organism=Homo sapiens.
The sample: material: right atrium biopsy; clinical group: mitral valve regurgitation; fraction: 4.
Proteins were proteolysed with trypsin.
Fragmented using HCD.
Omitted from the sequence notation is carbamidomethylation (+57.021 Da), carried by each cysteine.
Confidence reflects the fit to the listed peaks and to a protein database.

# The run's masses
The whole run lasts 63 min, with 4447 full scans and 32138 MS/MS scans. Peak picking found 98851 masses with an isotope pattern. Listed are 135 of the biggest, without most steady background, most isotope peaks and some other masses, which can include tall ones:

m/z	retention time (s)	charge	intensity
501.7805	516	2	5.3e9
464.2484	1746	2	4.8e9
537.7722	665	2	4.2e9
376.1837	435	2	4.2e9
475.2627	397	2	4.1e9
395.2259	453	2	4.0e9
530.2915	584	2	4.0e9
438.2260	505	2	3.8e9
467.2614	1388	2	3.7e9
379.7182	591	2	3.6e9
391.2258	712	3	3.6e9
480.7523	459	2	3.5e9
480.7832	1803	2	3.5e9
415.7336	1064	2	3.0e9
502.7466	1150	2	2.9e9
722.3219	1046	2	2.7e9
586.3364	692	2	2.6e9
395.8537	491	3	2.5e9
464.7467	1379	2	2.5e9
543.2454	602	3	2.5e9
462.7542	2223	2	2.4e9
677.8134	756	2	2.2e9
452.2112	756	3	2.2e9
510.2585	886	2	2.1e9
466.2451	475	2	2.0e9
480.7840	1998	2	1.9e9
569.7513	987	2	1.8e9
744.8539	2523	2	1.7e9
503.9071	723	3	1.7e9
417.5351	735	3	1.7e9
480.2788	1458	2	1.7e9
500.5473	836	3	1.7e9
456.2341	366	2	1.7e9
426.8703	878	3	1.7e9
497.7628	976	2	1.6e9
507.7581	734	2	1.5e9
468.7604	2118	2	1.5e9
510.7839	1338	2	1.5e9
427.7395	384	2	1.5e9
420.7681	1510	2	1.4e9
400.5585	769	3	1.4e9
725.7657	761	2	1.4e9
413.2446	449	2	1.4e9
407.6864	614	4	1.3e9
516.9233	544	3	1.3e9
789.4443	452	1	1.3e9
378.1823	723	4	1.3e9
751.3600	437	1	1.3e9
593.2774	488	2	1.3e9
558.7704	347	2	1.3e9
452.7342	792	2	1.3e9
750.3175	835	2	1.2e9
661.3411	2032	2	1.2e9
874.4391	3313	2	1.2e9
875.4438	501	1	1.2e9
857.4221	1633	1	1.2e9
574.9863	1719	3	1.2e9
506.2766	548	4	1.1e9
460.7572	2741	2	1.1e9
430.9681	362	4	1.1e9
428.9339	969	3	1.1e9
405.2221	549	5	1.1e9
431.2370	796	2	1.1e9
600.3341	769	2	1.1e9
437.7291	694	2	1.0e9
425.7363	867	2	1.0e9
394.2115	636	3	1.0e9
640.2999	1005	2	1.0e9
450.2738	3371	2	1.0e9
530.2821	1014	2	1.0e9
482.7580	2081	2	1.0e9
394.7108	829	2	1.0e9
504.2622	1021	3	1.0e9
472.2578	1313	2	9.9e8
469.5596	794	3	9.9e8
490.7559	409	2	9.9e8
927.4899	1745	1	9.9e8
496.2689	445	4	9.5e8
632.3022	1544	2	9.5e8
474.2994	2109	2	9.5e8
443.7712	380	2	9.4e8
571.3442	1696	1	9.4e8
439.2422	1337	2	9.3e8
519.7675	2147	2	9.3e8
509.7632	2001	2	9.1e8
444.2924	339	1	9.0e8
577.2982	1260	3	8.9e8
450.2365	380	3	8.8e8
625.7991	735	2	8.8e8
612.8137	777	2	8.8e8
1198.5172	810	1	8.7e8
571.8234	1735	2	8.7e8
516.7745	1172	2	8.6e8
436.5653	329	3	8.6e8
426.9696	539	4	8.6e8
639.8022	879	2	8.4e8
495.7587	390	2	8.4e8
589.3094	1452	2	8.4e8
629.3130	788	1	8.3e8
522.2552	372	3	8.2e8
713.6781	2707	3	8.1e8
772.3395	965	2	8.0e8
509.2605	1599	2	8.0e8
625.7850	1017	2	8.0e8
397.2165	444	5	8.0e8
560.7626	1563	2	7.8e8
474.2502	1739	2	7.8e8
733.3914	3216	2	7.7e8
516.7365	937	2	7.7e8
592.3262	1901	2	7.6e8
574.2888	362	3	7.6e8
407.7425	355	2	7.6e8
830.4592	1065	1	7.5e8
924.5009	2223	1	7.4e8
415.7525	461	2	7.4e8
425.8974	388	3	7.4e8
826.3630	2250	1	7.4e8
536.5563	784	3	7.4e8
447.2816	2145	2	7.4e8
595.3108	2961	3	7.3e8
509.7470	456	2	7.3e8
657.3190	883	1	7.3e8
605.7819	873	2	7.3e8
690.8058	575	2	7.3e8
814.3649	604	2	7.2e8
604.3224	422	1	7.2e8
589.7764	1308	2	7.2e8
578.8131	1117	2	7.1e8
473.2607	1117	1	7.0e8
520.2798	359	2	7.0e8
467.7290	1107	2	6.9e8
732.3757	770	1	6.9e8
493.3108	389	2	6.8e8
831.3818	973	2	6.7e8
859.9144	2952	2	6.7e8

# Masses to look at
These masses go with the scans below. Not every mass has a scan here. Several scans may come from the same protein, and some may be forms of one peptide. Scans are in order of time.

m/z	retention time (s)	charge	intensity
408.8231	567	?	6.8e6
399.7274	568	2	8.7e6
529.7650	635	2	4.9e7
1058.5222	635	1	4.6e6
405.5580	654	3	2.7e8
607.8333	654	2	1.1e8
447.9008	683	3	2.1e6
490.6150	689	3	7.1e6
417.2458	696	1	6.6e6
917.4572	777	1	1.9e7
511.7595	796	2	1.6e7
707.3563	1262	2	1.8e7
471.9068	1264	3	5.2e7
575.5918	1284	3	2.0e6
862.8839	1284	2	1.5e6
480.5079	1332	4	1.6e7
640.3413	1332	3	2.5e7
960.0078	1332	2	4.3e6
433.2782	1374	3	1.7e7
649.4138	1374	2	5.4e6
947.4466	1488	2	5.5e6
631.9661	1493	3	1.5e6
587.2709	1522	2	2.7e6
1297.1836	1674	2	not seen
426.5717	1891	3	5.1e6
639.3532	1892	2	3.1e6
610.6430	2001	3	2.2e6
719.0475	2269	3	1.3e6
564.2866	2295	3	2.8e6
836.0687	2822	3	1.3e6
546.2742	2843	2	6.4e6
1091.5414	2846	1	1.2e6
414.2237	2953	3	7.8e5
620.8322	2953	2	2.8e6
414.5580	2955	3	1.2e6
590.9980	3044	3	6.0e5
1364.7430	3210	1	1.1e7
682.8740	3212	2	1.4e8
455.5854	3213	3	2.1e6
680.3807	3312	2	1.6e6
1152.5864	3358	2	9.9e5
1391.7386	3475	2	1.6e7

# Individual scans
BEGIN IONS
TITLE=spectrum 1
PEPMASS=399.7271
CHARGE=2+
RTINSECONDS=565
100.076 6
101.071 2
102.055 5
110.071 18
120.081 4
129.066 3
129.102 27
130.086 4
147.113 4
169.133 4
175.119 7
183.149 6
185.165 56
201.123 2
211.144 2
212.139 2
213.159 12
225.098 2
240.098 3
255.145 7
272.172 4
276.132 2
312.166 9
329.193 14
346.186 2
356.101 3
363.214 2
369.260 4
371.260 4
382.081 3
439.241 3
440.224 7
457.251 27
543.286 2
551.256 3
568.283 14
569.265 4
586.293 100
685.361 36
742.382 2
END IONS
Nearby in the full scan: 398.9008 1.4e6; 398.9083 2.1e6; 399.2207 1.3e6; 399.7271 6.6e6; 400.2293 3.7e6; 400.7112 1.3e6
Ions assigned:
101.07: imm(Q)
102.06: imm(E)
175.12: y(1)+
185.17: a(2)+
213.16: b(2)+
255.15: y(2)-NH3+
272.17: y(2)+
312.17: y(3)-NH3+
329.19: y(3)+
439.24: y(4)-H2O+
440.22: y(4)-NH3+
457.25: y(4)+
568.28: y(5)-H2O+
569.27: y(5)-NH3+
586.29: y(5)+
685.36: y(6)+
Proposed peptides: {"LVEQGPR": "99%"}

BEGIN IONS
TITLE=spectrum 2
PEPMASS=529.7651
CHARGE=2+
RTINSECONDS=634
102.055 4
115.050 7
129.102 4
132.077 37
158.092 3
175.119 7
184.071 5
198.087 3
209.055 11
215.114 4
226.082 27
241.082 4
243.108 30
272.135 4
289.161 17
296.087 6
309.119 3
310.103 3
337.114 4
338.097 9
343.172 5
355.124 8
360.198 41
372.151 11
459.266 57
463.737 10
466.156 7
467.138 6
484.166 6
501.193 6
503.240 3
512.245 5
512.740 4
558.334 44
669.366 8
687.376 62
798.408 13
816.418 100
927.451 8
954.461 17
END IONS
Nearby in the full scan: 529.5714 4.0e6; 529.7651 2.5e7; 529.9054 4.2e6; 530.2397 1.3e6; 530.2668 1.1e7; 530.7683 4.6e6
Ions assigned:
102.06: imm(E)
115.05: internal-GG
158.09: y(1)-NH3+
175.12: y(1)+
215.11: a(2)+
226.08: b(2)-NH3+
243.11: b(2)+
272.14: y(3)-NH3+
289.16: y(3)+
343.17: y(4)-NH3+
355.12: b(3)-NH3+
360.20: y(4)+
372.15: b(3)+
459.27: y(5)+
463.74: y(9)-H2O++
484.17: b(4)-NH3+
501.19: b(4)+
558.33: y(6)+
669.37: y(7)-H2O+
687.38: y(7)+
798.41: y(8)-H2O+
816.42: y(8)+
927.45: y(9)-NH3+
Proposed peptides: {"NQEEVVAGGR": "99%"}

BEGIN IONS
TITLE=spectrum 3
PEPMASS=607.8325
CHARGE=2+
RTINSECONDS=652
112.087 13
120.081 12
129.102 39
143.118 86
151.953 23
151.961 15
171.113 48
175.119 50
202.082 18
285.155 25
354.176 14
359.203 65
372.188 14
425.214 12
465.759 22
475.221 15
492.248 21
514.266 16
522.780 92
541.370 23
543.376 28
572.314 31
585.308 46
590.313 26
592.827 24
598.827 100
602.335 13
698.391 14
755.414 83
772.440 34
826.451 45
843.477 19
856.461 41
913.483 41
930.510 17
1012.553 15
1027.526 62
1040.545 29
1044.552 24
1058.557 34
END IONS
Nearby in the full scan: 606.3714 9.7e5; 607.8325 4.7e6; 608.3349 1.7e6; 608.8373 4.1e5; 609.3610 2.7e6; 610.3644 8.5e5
Ions assigned:
112.09: imm(R-NH3)
143.12: a(2)+
171.11: b(2)+
175.12: y(1)+
202.08: internal-NS
285.16: b(3)+
354.18: b(4)-H2O+
359.20: y(3)+
372.19: b(4)+
425.21: b(5)-H2O+
465.76: y(9)++
514.27: y(10)-NH3++
522.78: y(10)++
572.31: y(11)++
585.31: y(5)-NH3+
598.83: precursor-H2O++
602.34: y(5)+
698.39: y(6)-NH3+
755.41: y(7)-NH3+
772.44: y(7)+
826.45: y(8)-NH3+
843.48: y(8)+
856.46: b(9)+
913.48: y(9)-NH3+
930.51: y(9)+
1012.55: a(11)+
1027.53: y(10)-NH3+
1040.55: b(11)+
1044.55: y(10)+
Proposed peptides: {"AVNSAGISRPSR": "99%"}

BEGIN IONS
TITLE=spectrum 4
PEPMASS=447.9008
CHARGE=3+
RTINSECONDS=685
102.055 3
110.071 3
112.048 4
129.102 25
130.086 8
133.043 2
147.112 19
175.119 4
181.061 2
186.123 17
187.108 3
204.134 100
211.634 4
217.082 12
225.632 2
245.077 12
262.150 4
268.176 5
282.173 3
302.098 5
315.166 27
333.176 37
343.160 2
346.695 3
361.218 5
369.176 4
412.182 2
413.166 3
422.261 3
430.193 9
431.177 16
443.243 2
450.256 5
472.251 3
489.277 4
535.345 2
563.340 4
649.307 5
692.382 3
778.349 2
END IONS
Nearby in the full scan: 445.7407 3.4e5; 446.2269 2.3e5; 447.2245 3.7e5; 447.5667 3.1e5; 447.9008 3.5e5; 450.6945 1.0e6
Ions assigned:
102.06: imm(E)
110.07: imm(H)
133.04: imm(C(cam))
175.12: y(1)+
225.63: b(4)++
262.15: y(2)+
282.17: b(5)++
315.17: internal-QVS
333.18: b(3)-H2O+
346.70: b(6)++
361.22: y(3)+
422.26: a(4)+
450.26: b(4)+
472.25: y(4)-NH3+
489.28: y(4)+
535.35: a(5)+
563.34: b(5)+
649.31: y(5)+
692.38: b(6)+
778.35: y(6)+
Proposed peptides: {"HRGVLECQVSR picked at isotope +1": "99%"}

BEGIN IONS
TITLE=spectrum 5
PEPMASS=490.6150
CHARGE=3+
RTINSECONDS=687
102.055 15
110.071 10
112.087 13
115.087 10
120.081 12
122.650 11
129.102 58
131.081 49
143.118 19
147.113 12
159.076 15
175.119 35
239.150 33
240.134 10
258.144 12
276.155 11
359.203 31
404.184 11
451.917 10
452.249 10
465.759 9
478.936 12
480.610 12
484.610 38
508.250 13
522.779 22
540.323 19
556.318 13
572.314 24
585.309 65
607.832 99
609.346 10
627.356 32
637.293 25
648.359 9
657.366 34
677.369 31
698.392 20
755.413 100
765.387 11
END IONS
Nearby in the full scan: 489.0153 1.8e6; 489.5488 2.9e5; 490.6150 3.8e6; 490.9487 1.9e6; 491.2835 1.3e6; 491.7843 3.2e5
Relative to scan 3, the neutral mass is about 255.17 Da heavier. Recurring here: that scan's y(1)+, y(3)+, y(9)++, y(10)++ and y(11)++. Shifted by that mass: scan 3's b(3)+ to 540.32 (b(5)+ here), b(4)+ to 627.36 (b(6)+ here).
Ions assigned:
112.09: imm(R-NH3)
120.08: b(2)-NH3++
131.08: internal-SA-CO
159.08: internal-SA
175.12: y(1)+
239.15: b(2)-NH3+
240.13: internal-GIS-H2O
258.14: internal-GIS
359.20: y(3)+
465.76: y(9)++
484.61: precursor-H2O+++
522.78: y(10)++
540.32: b(5)+
556.32: b(11)++
572.31: y(11)++
585.31: y(5)-NH3+
607.83: y(12)++
609.35: b(6)-H2O+
627.36: b(6)+
648.36: b(13)++
677.37: y(13)-NH3++
698.39: b(7)+
755.41: b(8)+
Proposed peptides: {"VRAVNSAGISRPSR": "99%"}

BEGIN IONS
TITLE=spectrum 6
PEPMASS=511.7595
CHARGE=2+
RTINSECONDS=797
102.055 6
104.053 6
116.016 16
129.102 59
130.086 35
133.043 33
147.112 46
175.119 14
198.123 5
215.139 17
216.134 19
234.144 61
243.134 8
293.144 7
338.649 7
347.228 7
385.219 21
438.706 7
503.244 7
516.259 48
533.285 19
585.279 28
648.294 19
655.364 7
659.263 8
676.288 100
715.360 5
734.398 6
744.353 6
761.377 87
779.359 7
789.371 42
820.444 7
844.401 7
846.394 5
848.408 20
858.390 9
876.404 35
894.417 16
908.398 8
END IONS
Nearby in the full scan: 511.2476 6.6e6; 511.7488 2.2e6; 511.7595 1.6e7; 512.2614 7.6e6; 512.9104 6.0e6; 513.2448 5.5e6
Ions assigned:
102.06: imm(E)
104.05: imm(M)
129.10: y(1)-H2O+
130.09: y(1)-NH3+
133.04: imm(C(cam))
147.11: y(1)+
216.13: y(2)-H2O+
234.14: y(2)+
338.65: b(5)++
347.23: y(3)+
385.22: b(3)+
438.71: b(7)++
503.24: precursor-NH3++
516.26: b(4)+
648.29: a(5)+
659.26: b(5)-NH3+
676.29: b(5)+
761.38: a(6)+
789.37: b(6)+
848.41: a(7)+
858.39: b(7)-H2O+
876.40: b(7)+
Proposed peptides: {"RVEMCISK": "99%"}

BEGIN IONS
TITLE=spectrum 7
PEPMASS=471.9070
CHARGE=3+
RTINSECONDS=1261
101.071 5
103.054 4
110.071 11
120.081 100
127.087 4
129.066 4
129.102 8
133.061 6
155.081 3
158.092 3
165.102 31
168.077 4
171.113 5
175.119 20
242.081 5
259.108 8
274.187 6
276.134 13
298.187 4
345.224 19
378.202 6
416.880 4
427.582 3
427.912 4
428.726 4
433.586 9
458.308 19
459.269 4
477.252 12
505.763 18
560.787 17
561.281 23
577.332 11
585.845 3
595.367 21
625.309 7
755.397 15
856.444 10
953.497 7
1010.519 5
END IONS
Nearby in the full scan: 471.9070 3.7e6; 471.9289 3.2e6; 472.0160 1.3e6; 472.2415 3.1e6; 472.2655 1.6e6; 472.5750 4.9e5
Ions assigned:
101.07: imm(Q)
110.07: imm(H)
120.08: imm(F)
127.09: internal-GP-CO
155.08: internal-GP
158.09: y(1)-NH3+
171.11: internal-AV
175.12: y(1)+
259.11: b(2)-NH3+
274.19: y(2)+
276.13: b(2)+
298.19: y(5)++
345.22: y(3)+
378.20: y(6)++
428.73: y(7)++
458.31: y(4)+
477.25: y(8)++
505.76: y(9)++
560.79: y(10)-H2O++
561.28: y(10)-NH3++
595.37: y(5)+
625.31: y(11)-NH3++
755.40: y(6)+
856.44: y(7)+
953.50: y(8)+
1010.52: y(9)+
Proposed peptides: {"FQQGPTCHLAVR": "99%"}

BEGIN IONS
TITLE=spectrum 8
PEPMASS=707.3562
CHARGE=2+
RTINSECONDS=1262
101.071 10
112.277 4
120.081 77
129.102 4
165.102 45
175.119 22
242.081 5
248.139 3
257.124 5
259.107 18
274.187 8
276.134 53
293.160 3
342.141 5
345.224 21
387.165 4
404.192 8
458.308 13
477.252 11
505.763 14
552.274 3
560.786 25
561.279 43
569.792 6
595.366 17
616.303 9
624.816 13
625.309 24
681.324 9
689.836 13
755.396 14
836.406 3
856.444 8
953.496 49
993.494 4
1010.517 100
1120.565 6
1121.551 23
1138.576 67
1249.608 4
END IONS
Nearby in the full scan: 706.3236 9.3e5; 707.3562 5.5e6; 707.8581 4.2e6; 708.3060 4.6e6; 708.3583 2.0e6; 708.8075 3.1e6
Same neutral mass as scan 7, in a different charge state and at about the same time. Recurring here: that scan's y(4)+, y(5)+, y(6)+, y(7)+, y(8)+, y(8)++, y(9)+ and y(9)++.
Ions assigned:
101.07: imm(Q)
120.08: imm(F)
175.12: y(1)+
248.14: a(2)+
257.12: internal-QQ
259.11: b(2)-NH3+
274.19: y(2)+
276.13: b(2)+
345.22: y(3)+
387.17: b(3)-NH3+
404.19: b(3)+
458.31: y(4)+
477.25: y(8)++
505.76: y(9)++
560.79: y(10)-H2O++
561.28: y(10)-NH3++
569.79: y(10)++
595.37: y(5)+
624.82: y(11)-H2O++
625.31: y(11)-NH3++
755.40: y(6)+
856.44: y(7)+
953.50: y(8)+
993.49: y(9)-NH3+
1010.52: y(9)+
1120.57: y(10)-H2O+
1121.55: y(10)-NH3+
1138.58: y(10)+
1249.61: y(11)-NH3+
Proposed peptides: {"FQQGPTCHLAVR": "99%"}

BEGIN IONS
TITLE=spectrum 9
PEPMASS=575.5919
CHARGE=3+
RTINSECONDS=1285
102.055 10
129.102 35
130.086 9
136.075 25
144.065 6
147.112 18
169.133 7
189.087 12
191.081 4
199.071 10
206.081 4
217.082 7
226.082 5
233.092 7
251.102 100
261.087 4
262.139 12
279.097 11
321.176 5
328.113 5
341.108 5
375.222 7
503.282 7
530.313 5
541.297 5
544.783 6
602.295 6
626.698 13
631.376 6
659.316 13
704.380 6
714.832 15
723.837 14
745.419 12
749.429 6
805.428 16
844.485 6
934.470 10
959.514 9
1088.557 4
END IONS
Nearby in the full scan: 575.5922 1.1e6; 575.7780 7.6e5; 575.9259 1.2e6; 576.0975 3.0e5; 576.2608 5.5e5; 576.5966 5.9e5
Ions assigned:
102.06: imm(E)
129.10: y(1)-H2O+
130.09: y(1)-NH3+
136.08: imm(Y)
147.11: y(1)+
251.10: a(2)+
261.09: b(2)-H2O+
262.14: y(2)+
279.10: b(2)+
375.22: y(3)+
503.28: y(4)+
544.78: y(9)++
602.30: y(10)++
631.38: y(5)+
659.32: y(11)++
714.83: y(12)-H2O++
723.84: y(12)++
745.42: y(6)+
844.49: y(7)+
959.51: y(8)+
1088.56: y(9)+
Proposed peptides: {"DYENDEDVNKQLDK": "99%"}

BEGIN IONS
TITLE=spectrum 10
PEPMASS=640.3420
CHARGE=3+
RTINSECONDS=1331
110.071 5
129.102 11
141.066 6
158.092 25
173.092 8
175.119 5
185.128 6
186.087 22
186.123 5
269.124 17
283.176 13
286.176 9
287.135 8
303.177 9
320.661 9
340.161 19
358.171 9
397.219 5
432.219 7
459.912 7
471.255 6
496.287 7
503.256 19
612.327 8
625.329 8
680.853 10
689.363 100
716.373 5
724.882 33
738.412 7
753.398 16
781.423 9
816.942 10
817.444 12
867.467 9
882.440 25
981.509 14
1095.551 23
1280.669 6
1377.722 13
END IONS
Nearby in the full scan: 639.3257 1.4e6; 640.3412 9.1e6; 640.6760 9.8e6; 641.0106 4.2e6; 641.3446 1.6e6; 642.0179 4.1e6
Ions assigned:
110.07: imm(H)
158.09: a(2)+
173.09: internal-AT
175.12: y(1)+
185.13: internal-AL
186.09: b(2)+
186.12: internal-GK
269.12: b(3)-H2O+
283.18: internal-PGK
286.18: internal-TAL
287.14: b(3)+
303.18: y(3)+
320.66: y(6)++
340.16: b(4)-H2O+
358.17: b(4)+
397.22: internal-PGKN
432.22: y(4)+
471.26: b(5)+
496.29: internal-PGKNV
503.26: y(5)+
612.33: y(11)++
625.33: internal-PGKNVE
680.85: y(13)-NH3++
689.36: y(13)++
716.37: y(14)-NH3++
724.88: y(14)++
753.40: y(7)+
781.42: y(15)++
816.94: y(16)++
817.44: y(16)++ isotope
867.47: y(17)++
882.44: y(8)+
981.51: y(9)+
1095.55: y(10)+
1280.67: y(12)+
1377.72: y(13)+
Proposed peptides: {"NATALAPGKNVEIHAEGAR": "99%"}

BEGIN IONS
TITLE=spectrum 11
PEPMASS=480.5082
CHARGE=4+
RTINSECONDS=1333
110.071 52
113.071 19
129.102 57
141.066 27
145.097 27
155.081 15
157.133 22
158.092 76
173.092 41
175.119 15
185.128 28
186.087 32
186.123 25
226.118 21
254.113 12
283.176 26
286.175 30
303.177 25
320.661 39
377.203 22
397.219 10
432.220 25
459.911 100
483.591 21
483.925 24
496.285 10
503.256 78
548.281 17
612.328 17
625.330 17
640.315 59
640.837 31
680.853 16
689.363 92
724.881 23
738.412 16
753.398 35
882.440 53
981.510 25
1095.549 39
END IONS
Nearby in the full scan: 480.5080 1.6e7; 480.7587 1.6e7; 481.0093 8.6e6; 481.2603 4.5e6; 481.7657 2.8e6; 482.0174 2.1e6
The same neutral mass as scan 10, at another charge and at about the same time. The peaks in common include scan 10's y(6)++, y(7)+, y(8)+, y(9)+, y(10)+, y(11)++, y(13)++ and y(14)++.
Ions assigned:
110.07: imm(H)
145.10: internal-AT-CO
155.08: internal-PG
157.13: internal-AL-CO
158.09: a(2)+
173.09: internal-AT
175.12: y(1)+
185.13: internal-AL
186.09: b(2)+
186.12: internal-GK
226.12: internal-APG
283.18: internal-PGK
286.18: internal-TAL
303.18: y(3)+
320.66: y(6)++
377.20: y(7)++
397.22: internal-PGKN
432.22: y(4)+
459.91: y(13)+++
483.59: y(14)+++
483.93: y(14)+++ isotope
496.29: internal-PGKNV
503.26: y(5)+
548.28: y(10)++
612.33: y(11)++
625.33: internal-PGKNVE
640.32: y(6)+
640.84: y(12)++
680.85: y(13)-NH3++
689.36: y(13)++
724.88: y(14)++
753.40: y(7)+
882.44: y(8)+
981.51: y(9)+
1095.55: y(10)+
Proposed peptides: {"NATALAPGKNVEIHAEGAR": "99%"}

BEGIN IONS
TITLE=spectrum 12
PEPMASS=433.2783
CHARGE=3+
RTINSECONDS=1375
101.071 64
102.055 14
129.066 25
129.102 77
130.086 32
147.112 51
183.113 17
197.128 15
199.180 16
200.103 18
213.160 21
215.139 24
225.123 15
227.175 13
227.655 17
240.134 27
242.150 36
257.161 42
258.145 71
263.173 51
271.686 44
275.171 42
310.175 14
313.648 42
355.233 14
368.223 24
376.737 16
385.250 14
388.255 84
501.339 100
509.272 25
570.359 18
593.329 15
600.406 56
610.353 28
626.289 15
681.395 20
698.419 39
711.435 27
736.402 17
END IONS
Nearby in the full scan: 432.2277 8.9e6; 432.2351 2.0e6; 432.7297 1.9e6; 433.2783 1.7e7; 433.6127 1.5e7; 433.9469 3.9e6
Ions assigned:
101.07: imm(Q)
102.06: imm(E)
129.10: b(2)++
130.09: y(1)-NH3+
147.11: y(1)+
199.18: internal-LL-CO
200.10: internal-AQ
213.16: internal-VL
227.18: internal-LL
242.15: internal-LQ
257.16: y(2)-H2O+
258.15: y(2)-NH3+
275.17: y(2)+
355.23: internal-LLQ
388.26: y(3)+
501.34: y(4)+
570.36: b(5)+
600.41: y(5)+
681.40: b(6)-NH3+
698.42: b(6)+
711.44: y(6)-NH3+
Proposed peptides: {"KKELAQVLLQK": "99%"}

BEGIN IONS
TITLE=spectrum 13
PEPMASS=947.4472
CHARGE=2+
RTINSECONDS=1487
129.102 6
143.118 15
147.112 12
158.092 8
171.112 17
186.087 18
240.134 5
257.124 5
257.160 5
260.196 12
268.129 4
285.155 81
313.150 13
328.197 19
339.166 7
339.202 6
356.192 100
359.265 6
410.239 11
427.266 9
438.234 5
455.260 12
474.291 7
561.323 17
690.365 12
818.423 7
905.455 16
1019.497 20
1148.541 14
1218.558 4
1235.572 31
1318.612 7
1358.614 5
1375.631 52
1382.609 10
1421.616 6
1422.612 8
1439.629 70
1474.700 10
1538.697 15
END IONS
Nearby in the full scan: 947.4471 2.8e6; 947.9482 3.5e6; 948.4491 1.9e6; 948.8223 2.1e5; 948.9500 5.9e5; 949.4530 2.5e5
Ions assigned:
129.10: y(1)-H2O+
143.12: a(2)+
147.11: y(1)+
158.09: internal-NA-CO
171.11: b(2)+
186.09: internal-NA
257.16: a(3)+
260.20: y(2)+
268.13: b(3)-NH3+
285.16: b(3)+
328.20: a(4)+
339.17: b(4)-NH3+
356.19: b(4)+
359.27: y(3)+
427.27: a(5)+
438.23: b(5)-NH3+
455.26: b(5)+
474.29: y(4)+
561.32: y(5)+
690.37: y(6)+
818.42: y(7)+
905.46: y(8)+
1019.50: y(9)+
1148.54: y(10)+
1235.57: y(11)+
1318.61: y(12)-CH4SO+
1375.63: y(13)-CH4SO+
1382.61: y(12)+
1421.62: y(13)-H2O+
1422.61: y(13)-NH3+
1439.63: y(13)+
1474.70: y(14)-CH4SO+
1538.70: y(14)+
Proposed peptides: {"AVNAVGM[+15.9949]SENSQESDVIK": "99%"}

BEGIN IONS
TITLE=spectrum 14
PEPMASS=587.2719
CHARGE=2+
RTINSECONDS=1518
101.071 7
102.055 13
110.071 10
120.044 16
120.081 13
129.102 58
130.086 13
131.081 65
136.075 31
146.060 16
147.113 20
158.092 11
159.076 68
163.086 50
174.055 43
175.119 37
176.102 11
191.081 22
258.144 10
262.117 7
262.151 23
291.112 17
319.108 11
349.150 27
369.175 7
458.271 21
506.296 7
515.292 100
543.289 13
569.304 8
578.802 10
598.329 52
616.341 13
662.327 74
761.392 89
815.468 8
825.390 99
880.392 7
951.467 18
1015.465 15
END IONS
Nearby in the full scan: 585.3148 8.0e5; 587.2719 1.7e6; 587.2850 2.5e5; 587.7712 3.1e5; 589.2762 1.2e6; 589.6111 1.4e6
Ions assigned:
131.08: a(2)+
136.08: imm(Y)
158.09: y(1)-NH3+
159.08: b(2)+
175.12: y(1)+
262.12: internal-AW[+3.9949]
262.15: y(2)+
349.15: b(3)+
458.27: y(4)+
515.29: y(5)+
598.33: y(6)-CH4SO+
662.33: y(6)+
761.39: y(7)-CH4SO+
825.39: y(7)+
951.47: y(8)-CH4SO+
1015.47: y(8)+
Proposed peptides: {"SAW[+3.9949]YM[+15.9949]GPVSR": "90%"}

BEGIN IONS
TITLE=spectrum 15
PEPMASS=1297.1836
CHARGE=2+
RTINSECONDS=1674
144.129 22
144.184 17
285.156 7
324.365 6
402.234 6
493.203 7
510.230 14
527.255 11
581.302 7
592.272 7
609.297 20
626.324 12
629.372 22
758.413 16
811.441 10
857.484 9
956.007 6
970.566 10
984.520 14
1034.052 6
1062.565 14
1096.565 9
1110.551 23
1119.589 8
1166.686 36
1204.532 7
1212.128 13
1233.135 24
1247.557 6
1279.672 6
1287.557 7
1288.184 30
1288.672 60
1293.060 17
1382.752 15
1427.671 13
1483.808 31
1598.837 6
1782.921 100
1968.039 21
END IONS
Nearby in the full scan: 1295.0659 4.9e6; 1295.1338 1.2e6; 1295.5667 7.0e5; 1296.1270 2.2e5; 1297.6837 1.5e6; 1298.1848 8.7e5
Ions assigned:
285.16: b(3)+
402.23: y(4)+
510.23: b(6)-NH3+
527.26: b(6)+
609.30: b(7)-NH3+
626.32: b(7)+
629.37: y(6)+
758.41: y(7)+
811.44: b(9)+
857.48: y(8)+
956.01: y(18)++
970.57: y(9)+
984.52: y(19)++
1034.05: y(20)++
1062.57: y(21)++
1096.57: b(22)++
1110.55: b(12)+
1119.59: y(22)++
1166.69: y(11)+
1212.13: y(24)++
1288.18: precursor-H2O++
1288.67: precursor-NH3++
1382.75: y(13)+
1427.67: b(15)+
1483.81: y(14)+
1598.84: y(15)+
1782.92: y(17)+
1968.04: y(19)+
Proposed peptides: {"AVNANGVGKPSDTSEPVLVEARPGTK": "99%"}

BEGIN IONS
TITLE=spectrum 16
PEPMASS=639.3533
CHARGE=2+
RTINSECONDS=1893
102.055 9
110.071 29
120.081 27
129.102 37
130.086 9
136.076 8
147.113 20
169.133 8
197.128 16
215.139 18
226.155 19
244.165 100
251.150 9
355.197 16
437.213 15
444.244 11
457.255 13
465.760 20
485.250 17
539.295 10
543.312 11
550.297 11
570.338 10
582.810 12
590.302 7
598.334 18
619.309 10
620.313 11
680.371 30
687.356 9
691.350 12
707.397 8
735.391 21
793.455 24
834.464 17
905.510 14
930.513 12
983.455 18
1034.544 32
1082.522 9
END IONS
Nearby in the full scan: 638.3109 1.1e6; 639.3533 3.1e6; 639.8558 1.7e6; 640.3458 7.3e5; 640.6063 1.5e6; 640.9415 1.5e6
Ions assigned:
102.06: imm(E)
110.07: imm(H)
120.08: imm(F)
129.10: y(1)-H2O+
130.09: y(1)-NH3+
147.11: y(1)+
226.16: y(2)-H2O+
244.17: y(2)+
251.15: internal-HL
355.20: y(3)-H2O+
437.21: internal-HVAE
444.24: y(4)+
457.26: a(4)+
465.76: y(8)++
485.25: b(4)+
539.30: y(9)++
543.31: y(5)+
570.34: a(5)+
582.81: y(10)++
598.33: b(5)+
680.37: y(6)+
707.40: a(6)+
735.39: b(6)+
793.46: y(7)+
834.46: b(7)+
930.51: y(8)+
1034.54: b(9)+
Proposed peptides: {"LSFHLHVAEPK": "99%"}

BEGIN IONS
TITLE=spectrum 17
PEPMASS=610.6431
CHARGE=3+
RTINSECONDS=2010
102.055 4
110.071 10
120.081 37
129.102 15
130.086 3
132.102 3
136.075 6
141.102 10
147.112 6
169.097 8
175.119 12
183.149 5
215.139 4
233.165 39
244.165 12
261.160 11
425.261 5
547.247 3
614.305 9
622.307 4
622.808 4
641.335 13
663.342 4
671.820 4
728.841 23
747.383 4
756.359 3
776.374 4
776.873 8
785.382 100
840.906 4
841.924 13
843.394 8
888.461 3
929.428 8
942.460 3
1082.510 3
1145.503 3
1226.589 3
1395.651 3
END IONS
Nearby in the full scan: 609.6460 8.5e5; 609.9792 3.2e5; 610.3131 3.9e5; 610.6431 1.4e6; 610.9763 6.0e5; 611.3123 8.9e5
Ions assigned:
102.06: imm(E)
110.07: imm(H)
120.08: imm(F)
175.12: y(1)+
233.17: a(2)+
261.16: b(2)+
425.26: y(3)+
614.31: y(10)++
641.34: y(5)+
671.82: y(11)++
728.84: y(12)++
756.36: y(6)+
776.37: y(13)-H2O++
776.87: y(13)-NH3++
785.38: y(13)++
841.92: y(14)++
843.39: y(7)+
888.46: b(7)+
942.46: y(8)+
Proposed peptides: {"FIINDREVSDSEIHR": "99%"}

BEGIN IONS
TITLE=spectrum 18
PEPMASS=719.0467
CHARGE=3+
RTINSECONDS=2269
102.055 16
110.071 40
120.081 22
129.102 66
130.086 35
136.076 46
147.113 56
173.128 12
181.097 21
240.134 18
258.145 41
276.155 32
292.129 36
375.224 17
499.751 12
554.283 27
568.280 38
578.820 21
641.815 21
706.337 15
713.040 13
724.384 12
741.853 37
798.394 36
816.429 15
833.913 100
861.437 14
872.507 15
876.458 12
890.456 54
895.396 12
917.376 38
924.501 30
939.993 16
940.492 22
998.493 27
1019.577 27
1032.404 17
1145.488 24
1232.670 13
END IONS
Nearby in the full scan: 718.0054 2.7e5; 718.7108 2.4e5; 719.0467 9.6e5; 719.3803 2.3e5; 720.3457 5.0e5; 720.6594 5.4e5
Ions assigned:
102.06: imm(E)
110.07: imm(H)
120.08: imm(F)
129.10: y(1)-H2O+
130.09: y(1)-NH3+
147.11: y(1)+
258.15: y(2)-H2O+
276.16: y(2)+
375.22: y(3)+
499.75: b(7)++
568.28: b(8)++
578.82: y(10)++
641.82: b(9)++
706.34: b(10)++
713.04: precursor-NH3+++
741.85: b(11)++
798.39: b(12)++
833.91: b(13)++
861.44: b(6)+
872.51: y(8)+
890.46: b(14)++
939.99: b(15)++
940.49: b(15)++ isotope
998.49: b(7)+
1019.58: y(9)+
Proposed peptides: {"NRFWKEHHFEAIALVEK picked at isotope +1": "99%"}

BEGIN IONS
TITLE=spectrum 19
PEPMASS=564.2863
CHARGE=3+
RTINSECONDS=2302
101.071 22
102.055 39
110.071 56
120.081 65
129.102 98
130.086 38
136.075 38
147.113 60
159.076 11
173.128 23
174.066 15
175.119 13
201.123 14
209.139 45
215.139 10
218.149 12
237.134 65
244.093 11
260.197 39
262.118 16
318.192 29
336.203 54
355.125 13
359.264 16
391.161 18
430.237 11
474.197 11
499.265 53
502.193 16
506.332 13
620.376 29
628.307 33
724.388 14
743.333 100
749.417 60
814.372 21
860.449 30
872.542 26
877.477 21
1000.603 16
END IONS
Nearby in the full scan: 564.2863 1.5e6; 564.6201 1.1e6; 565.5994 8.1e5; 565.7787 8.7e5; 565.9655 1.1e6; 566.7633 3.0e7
Ions assigned:
101.07: imm(Q)
102.06: imm(E)
110.07: imm(H)
120.08: imm(F)
129.10: y(1)-H2O+
130.09: y(1)-NH3+
136.08: imm(Y)
147.11: y(1)+
209.14: a(2)+
237.13: b(2)+
244.09: internal-EN
260.20: y(2)+
262.12: internal-NF
318.19: b(3)-H2O+
336.20: b(3)+
359.26: y(3)+
391.16: internal-ENF
430.24: y(7)-H2O++
499.27: b(4)+
506.33: y(4)+
620.38: y(5)+
628.31: b(5)+
743.33: b(6)+
749.42: y(6)+
814.37: b(7)+
860.45: y(7)-NH3+
877.48: y(7)+
Proposed peptides: {"HVVYEDAQENFVLK": "99%"}

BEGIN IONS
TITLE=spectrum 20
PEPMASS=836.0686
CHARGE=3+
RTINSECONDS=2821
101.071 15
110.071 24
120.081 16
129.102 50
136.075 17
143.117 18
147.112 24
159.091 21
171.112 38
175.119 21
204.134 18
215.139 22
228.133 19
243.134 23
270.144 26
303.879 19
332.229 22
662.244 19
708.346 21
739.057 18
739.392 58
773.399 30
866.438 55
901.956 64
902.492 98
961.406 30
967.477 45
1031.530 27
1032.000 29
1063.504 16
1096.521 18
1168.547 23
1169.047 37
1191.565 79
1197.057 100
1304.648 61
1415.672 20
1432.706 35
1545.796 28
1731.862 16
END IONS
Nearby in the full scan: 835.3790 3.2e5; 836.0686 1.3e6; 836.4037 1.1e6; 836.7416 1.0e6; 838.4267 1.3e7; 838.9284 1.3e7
Ions assigned:
101.07: imm(Q)
129.10: y(1)-H2O+
143.12: a(2)+
147.11: y(1)+
159.09: imm(W)
171.11: b(2)+
204.13: y(2)+
228.13: b(3)+
332.23: y(3)+
708.35: y(12)-NH3++
773.40: y(13)++
866.44: y(14)++
901.96: y(15)++
902.49: y(8)+
961.41: b(9)+
967.48: y(16)++
1031.53: y(9)+
1032.00: y(17)++
1096.52: y(18)++
1168.55: y(20)++
1169.05: y(20)++ isotope
1191.57: y(10)+
1197.06: y(21)++
1304.65: y(11)+
1415.67: y(12)-NH3+
1432.71: y(12)+
1545.80: y(13)+
1731.86: y(14)+
Proposed peptides: {"IGGSEEMAWLQICEPTEKDKGK": "99%"}

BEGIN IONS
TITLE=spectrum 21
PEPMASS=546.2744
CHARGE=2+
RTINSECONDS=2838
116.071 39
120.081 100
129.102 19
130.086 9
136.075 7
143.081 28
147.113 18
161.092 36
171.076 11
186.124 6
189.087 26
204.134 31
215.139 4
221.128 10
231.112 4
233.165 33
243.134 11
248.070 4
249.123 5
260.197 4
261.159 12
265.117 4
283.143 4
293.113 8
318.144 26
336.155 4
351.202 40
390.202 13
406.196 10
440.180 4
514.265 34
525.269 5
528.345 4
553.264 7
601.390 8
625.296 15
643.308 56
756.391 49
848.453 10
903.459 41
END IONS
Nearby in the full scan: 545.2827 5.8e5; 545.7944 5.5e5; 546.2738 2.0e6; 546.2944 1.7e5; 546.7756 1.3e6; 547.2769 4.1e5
Ions assigned:
120.08: imm(F)
129.10: y(1)-H2O+
130.09: y(1)-NH3+
136.08: imm(Y)
147.11: y(1)+
161.09: a(2)+
171.08: b(2)-H2O+
186.12: y(2)-H2O+
189.09: b(2)+
204.13: y(2)+
215.14: internal-IE-CO
233.17: internal-FI-CO
243.13: internal-IE
249.12: y(4)-NH3++
261.16: internal-FI
265.12: internal-EY-CO
293.11: internal-EY
318.14: b(3)-H2O+
336.16: b(3)+
351.20: y(3)+
390.20: internal-FIE
406.20: internal-IEY
440.18: internal-EYF
514.27: y(4)+
553.26: internal-FIEY
625.30: y(5)-H2O+
643.31: y(5)+
756.39: y(6)+
903.46: y(7)+
Proposed peptides: {"STFIEYFGK": "99%"}

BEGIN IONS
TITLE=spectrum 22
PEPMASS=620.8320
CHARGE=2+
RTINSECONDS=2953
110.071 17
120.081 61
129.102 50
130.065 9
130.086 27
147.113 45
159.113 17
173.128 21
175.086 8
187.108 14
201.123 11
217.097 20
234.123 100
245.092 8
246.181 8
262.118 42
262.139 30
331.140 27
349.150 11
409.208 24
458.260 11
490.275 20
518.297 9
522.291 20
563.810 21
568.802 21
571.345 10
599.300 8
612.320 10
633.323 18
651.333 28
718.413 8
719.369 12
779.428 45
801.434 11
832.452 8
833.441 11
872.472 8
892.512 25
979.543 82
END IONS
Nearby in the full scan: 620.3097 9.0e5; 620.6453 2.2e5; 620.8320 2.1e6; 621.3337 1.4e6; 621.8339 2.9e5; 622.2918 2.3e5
Ions assigned:
120.08: imm(F)
129.10: y(1)-H2O+
130.09: y(1)-NH3+
147.11: y(1)+
173.13: internal-SI-CO
201.12: internal-SI
234.12: a(2)+
245.09: b(2)-NH3+
262.12: b(2)+
262.14: y(2)+
331.14: b(3)-H2O+
349.15: b(3)+
409.21: y(3)+
458.26: internal-SIKE
518.30: internal-KEIF
522.29: y(4)+
563.81: y(9)++
612.32: precursor-NH3++
633.32: y(5)-H2O+
651.33: y(5)+
719.37: b(6)+
779.43: y(6)+
832.45: b(7)+
892.51: y(7)+
Proposed peptides: {"NFSIKEIFDK": "99%"}

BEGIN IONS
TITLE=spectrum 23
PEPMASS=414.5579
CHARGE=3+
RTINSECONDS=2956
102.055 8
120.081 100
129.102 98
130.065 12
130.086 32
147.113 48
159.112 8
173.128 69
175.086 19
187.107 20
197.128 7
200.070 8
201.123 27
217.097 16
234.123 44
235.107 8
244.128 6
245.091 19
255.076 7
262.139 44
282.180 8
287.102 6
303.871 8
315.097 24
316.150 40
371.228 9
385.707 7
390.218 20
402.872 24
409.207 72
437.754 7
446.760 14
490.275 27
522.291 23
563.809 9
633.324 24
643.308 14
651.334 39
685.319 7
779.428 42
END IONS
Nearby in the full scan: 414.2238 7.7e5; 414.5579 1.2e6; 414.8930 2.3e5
Ions assigned:
102.06: imm(E)
120.08: imm(F)
129.10: y(1)-H2O+
130.09: y(1)-NH3+
147.11: y(1)+
173.13: internal-SI-CO
201.12: internal-SI
217.10: internal-FS-H2O
234.12: a(2)+
235.11: internal-FS
244.13: y(2)-H2O+
245.09: b(2)-NH3+
262.14: y(2)+
371.23: internal-IKE
390.22: y(6)++
409.21: y(3)+
437.75: y(7)-H2O++
446.76: y(7)++
522.29: y(4)+
563.81: y(9)++
633.32: y(5)-H2O+
651.33: y(5)+
779.43: y(6)+
Proposed peptides: {"NFSIKEIFDK picked at isotope +1": "99%"}

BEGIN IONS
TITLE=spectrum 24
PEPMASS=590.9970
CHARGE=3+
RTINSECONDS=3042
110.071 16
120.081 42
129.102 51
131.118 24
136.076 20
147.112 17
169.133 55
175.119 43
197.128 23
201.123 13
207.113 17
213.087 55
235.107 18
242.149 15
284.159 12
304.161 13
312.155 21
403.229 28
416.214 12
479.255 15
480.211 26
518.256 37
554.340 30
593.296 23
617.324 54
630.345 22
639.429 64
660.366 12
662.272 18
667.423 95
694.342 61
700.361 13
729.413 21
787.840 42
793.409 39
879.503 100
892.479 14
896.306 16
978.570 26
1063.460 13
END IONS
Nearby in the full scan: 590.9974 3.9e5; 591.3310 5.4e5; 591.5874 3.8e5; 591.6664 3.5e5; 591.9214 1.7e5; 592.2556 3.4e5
Ions assigned:
129.10: y(1)-H2O+
147.11: y(1)+
312.16: internal-PDV
416.21: y(4)-CH4SO+
480.21: y(4)+
554.34: b(6)+
593.30: y(5)+
630.35: y(6)-CH4SO+
639.43: a(7)+
667.42: b(7)+
694.34: y(6)+
729.41: y(7)-CH4SO+
793.41: y(7)+
879.50: b(9)+
892.48: y(8)+
978.57: b(10)+
Proposed peptides: {"GRLIGGLPDVVTIM[+15.9949]EGK": "99%"}

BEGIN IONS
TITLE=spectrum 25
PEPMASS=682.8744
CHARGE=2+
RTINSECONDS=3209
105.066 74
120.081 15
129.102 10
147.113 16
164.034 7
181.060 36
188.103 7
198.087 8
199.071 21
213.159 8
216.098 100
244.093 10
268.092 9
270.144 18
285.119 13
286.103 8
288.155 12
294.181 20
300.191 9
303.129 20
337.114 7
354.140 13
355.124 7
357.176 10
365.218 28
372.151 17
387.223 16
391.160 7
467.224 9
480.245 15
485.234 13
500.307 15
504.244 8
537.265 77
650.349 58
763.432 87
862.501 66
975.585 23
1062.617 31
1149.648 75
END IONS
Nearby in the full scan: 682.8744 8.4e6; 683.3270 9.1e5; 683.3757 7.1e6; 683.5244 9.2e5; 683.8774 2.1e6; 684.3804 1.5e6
Ions assigned:
120.08: imm(F)
129.10: y(1)-H2O+
147.11: y(1)+
188.10: a(2)+
198.09: b(2)-H2O+
199.07: b(2)-NH3+
213.16: internal-LV
216.10: b(2)+
244.09: internal-GDA
270.14: internal-SSL-H2O
285.12: b(3)-H2O+
286.10: b(3)-NH3+
288.16: internal-SSL
294.18: y(2)+
300.19: internal-SLV
303.13: b(3)+
357.18: internal-IGDA
365.22: y(3)+
372.15: b(4)-H2O+
387.22: internal-SSLV
391.16: internal-GDAF
480.25: y(4)+
485.23: b(5)-H2O+
537.27: y(5)+
650.35: y(6)+
763.43: y(7)+
862.50: y(8)+
975.59: y(9)+
1062.62: y(10)+
1149.65: y(11)+
Proposed peptides: {"SQSSLVLIGDAFK": "99%"}

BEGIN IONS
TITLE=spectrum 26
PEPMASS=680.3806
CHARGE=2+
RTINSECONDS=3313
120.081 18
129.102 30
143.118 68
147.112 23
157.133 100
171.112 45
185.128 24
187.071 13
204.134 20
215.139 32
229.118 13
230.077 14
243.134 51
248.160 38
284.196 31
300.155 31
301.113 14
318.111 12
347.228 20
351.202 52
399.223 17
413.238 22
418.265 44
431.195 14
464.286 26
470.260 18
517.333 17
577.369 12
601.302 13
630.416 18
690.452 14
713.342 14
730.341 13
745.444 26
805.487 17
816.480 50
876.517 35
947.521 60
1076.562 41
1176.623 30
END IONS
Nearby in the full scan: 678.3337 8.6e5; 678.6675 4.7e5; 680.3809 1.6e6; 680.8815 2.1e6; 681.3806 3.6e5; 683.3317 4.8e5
Ions assigned:
129.10: y(1)-H2O+
143.12: a(2)+
147.11: y(1)+
171.11: b(2)+
187.07: internal-AD
215.14: internal-IE-CO
229.12: internal-DL
243.13: internal-IE
248.16: y(2)+
284.20: b(3)+
300.16: internal-ADL
318.11: internal-MAD
347.23: y(3)+
399.22: internal-ADLV
413.24: b(4)+
418.27: y(4)+
431.20: internal-MADL
517.33: y(5)+
630.42: y(6)+
730.34: b(7)+
745.44: y(7)+
816.48: y(8)+
947.52: y(9)+
1076.56: y(10)+
Proposed peptides: {"GIIEMADLVAVTK": "99%"}

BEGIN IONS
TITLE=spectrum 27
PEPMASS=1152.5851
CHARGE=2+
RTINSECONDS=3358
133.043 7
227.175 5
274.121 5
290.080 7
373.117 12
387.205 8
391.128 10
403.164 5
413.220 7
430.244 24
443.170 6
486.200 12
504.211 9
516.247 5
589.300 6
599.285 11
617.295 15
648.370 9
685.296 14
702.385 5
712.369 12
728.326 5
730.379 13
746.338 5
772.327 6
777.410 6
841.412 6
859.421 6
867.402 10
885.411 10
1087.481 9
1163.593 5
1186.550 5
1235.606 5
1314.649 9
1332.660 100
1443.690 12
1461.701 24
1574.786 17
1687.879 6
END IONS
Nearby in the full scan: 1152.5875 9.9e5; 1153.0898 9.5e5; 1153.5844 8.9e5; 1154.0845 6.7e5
Ions assigned:
133.04: imm(C(cam))
227.18: b(2)+
274.12: internal-LC
290.08: internal-CE
373.12: internal-CET-H2O
387.21: b(3)+
391.13: internal-CET
403.16: internal-LCE
430.24: y(3)-H2O+
443.17: internal-PGCQ
504.21: internal-LCET
516.25: b(4)+
589.30: a(5)+
599.29: b(5)-H2O+
617.30: b(5)+
648.37: y(5)+
685.30: internal-PGCQLE
702.39: a(6)+
712.37: b(6)-H2O+
730.38: b(6)+
777.41: y(6)+
1235.61: y(10)+
1314.65: y(11)-H2O+
1332.66: y(11)+
1443.69: y(12)-H2O+
1461.70: y(12)+
1574.79: y(13)+
1687.88: y(14)+
Proposed peptides: {"LLCETLLEPGCQLESLW[+15.9949]VK": "70%", "none of these": "30%"}

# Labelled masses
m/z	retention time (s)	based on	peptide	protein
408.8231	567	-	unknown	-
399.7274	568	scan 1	LVEQGPR	OBSCN
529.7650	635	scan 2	NQEEVVAGGR	OBSCN
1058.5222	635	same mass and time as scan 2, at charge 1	NQEEVVAGGR	OBSCN
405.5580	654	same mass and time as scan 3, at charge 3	AVNSAGISRPSR	MYOM2
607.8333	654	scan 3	AVNSAGISRPSR	MYOM2
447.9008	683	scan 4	HRGVLECQVSR picked at isotope +1	OBSCN
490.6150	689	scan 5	VRAVNSAGISRPSR	MYOM2
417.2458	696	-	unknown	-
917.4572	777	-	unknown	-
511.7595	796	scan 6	RVEMCISK	OBSCN
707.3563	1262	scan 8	FQQGPTCHLAVR	OBSCN
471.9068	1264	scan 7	FQQGPTCHLAVR	OBSCN
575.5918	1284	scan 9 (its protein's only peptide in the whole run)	DYENDEDVNKQLDK	TRAPPC3 (rests on one peptide)
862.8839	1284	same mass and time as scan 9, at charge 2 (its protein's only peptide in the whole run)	DYENDEDVNKQLDK	TRAPPC3 (rests on one peptide)
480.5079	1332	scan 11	NATALAPGKNVEIHAEGAR	OBSCN
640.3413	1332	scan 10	NATALAPGKNVEIHAEGAR	OBSCN
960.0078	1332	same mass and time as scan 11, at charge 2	NATALAPGKNVEIHAEGAR	OBSCN
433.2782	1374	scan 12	KKELAQVLLQK	MMAA
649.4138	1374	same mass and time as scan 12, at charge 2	KKELAQVLLQK	MMAA
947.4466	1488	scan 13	AVNAVGM[+15.9949]SENSQESDVIK	MYOM2
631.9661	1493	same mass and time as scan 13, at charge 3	AVNAVGM[+15.9949]SENSQESDVIK	MYOM2
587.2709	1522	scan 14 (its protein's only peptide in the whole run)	SAW[+3.9949]YM[+15.9949]GPVSR	CRKL (rests on one peptide)
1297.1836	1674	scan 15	AVNANGVGKPSDTSEPVLVEARPGTK	MYOM2
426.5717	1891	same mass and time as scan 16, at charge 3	LSFHLHVAEPK	OBSCN
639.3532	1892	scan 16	LSFHLHVAEPK	OBSCN
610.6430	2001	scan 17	FIINDREVSDSEIHR	MYOM2
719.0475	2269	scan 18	NRFWKEHHFEAIALVEK picked at isotope +1	AKR7A2
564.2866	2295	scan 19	HVVYEDAQENFVLK	OBSCN
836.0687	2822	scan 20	IGGSEEMAWLQICEPTEKDKGK	MYOM2
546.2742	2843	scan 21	STFIEYFGK	MMAA
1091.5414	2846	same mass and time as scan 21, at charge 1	STFIEYFGK	MMAA
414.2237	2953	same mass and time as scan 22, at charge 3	NFSIKEIFDK	EPHX2
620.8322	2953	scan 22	NFSIKEIFDK	EPHX2
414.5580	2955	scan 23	NFSIKEIFDK picked at isotope +1	EPHX2
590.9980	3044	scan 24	GRLIGGLPDVVTIM[+15.9949]EGK	MYOM2
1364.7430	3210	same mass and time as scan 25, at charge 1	SQSSLVLIGDAFK	MYOM2
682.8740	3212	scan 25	SQSSLVLIGDAFK	MYOM2
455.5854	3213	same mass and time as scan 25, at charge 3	SQSSLVLIGDAFK	MYOM2
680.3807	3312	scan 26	GIIEMADLVAVTK	MMAA
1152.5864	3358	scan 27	LLCETLLEPGCQLESLW[+15.9949]VK (uncertain)	RNH1, if the peptide is right
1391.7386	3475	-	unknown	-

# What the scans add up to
- Scans 1, 2, 4, 6, 7, 8, 10, 11, 16 and 19: 8 peptides of Obscurin (OBSCN, Q5VST9). These scans cover residues 284-297, 456-465, 1521-1531, 2023-2041, 2116-2127, 2305-2315 and 5090-5104 of its 7968 residues.
- Scans 3, 5, 13, 15, 17, 20, 24 and 25: 8 peptides of Myomesin-2 (MYOM2, P54296). These scans cover residues 457-470, 686-703, 889-914, 1049-1063, 1099-1111, 1279-1300 and 1344-1360 of its 1465 residues.
- Scans 12, 21 and 26: 3 peptides of Methylmalonic aciduria type A protein, mitochondrial (MMAA, Q8IVH4). These scans cover residues 115-125, 157-165 and 278-290 of its 418 residues.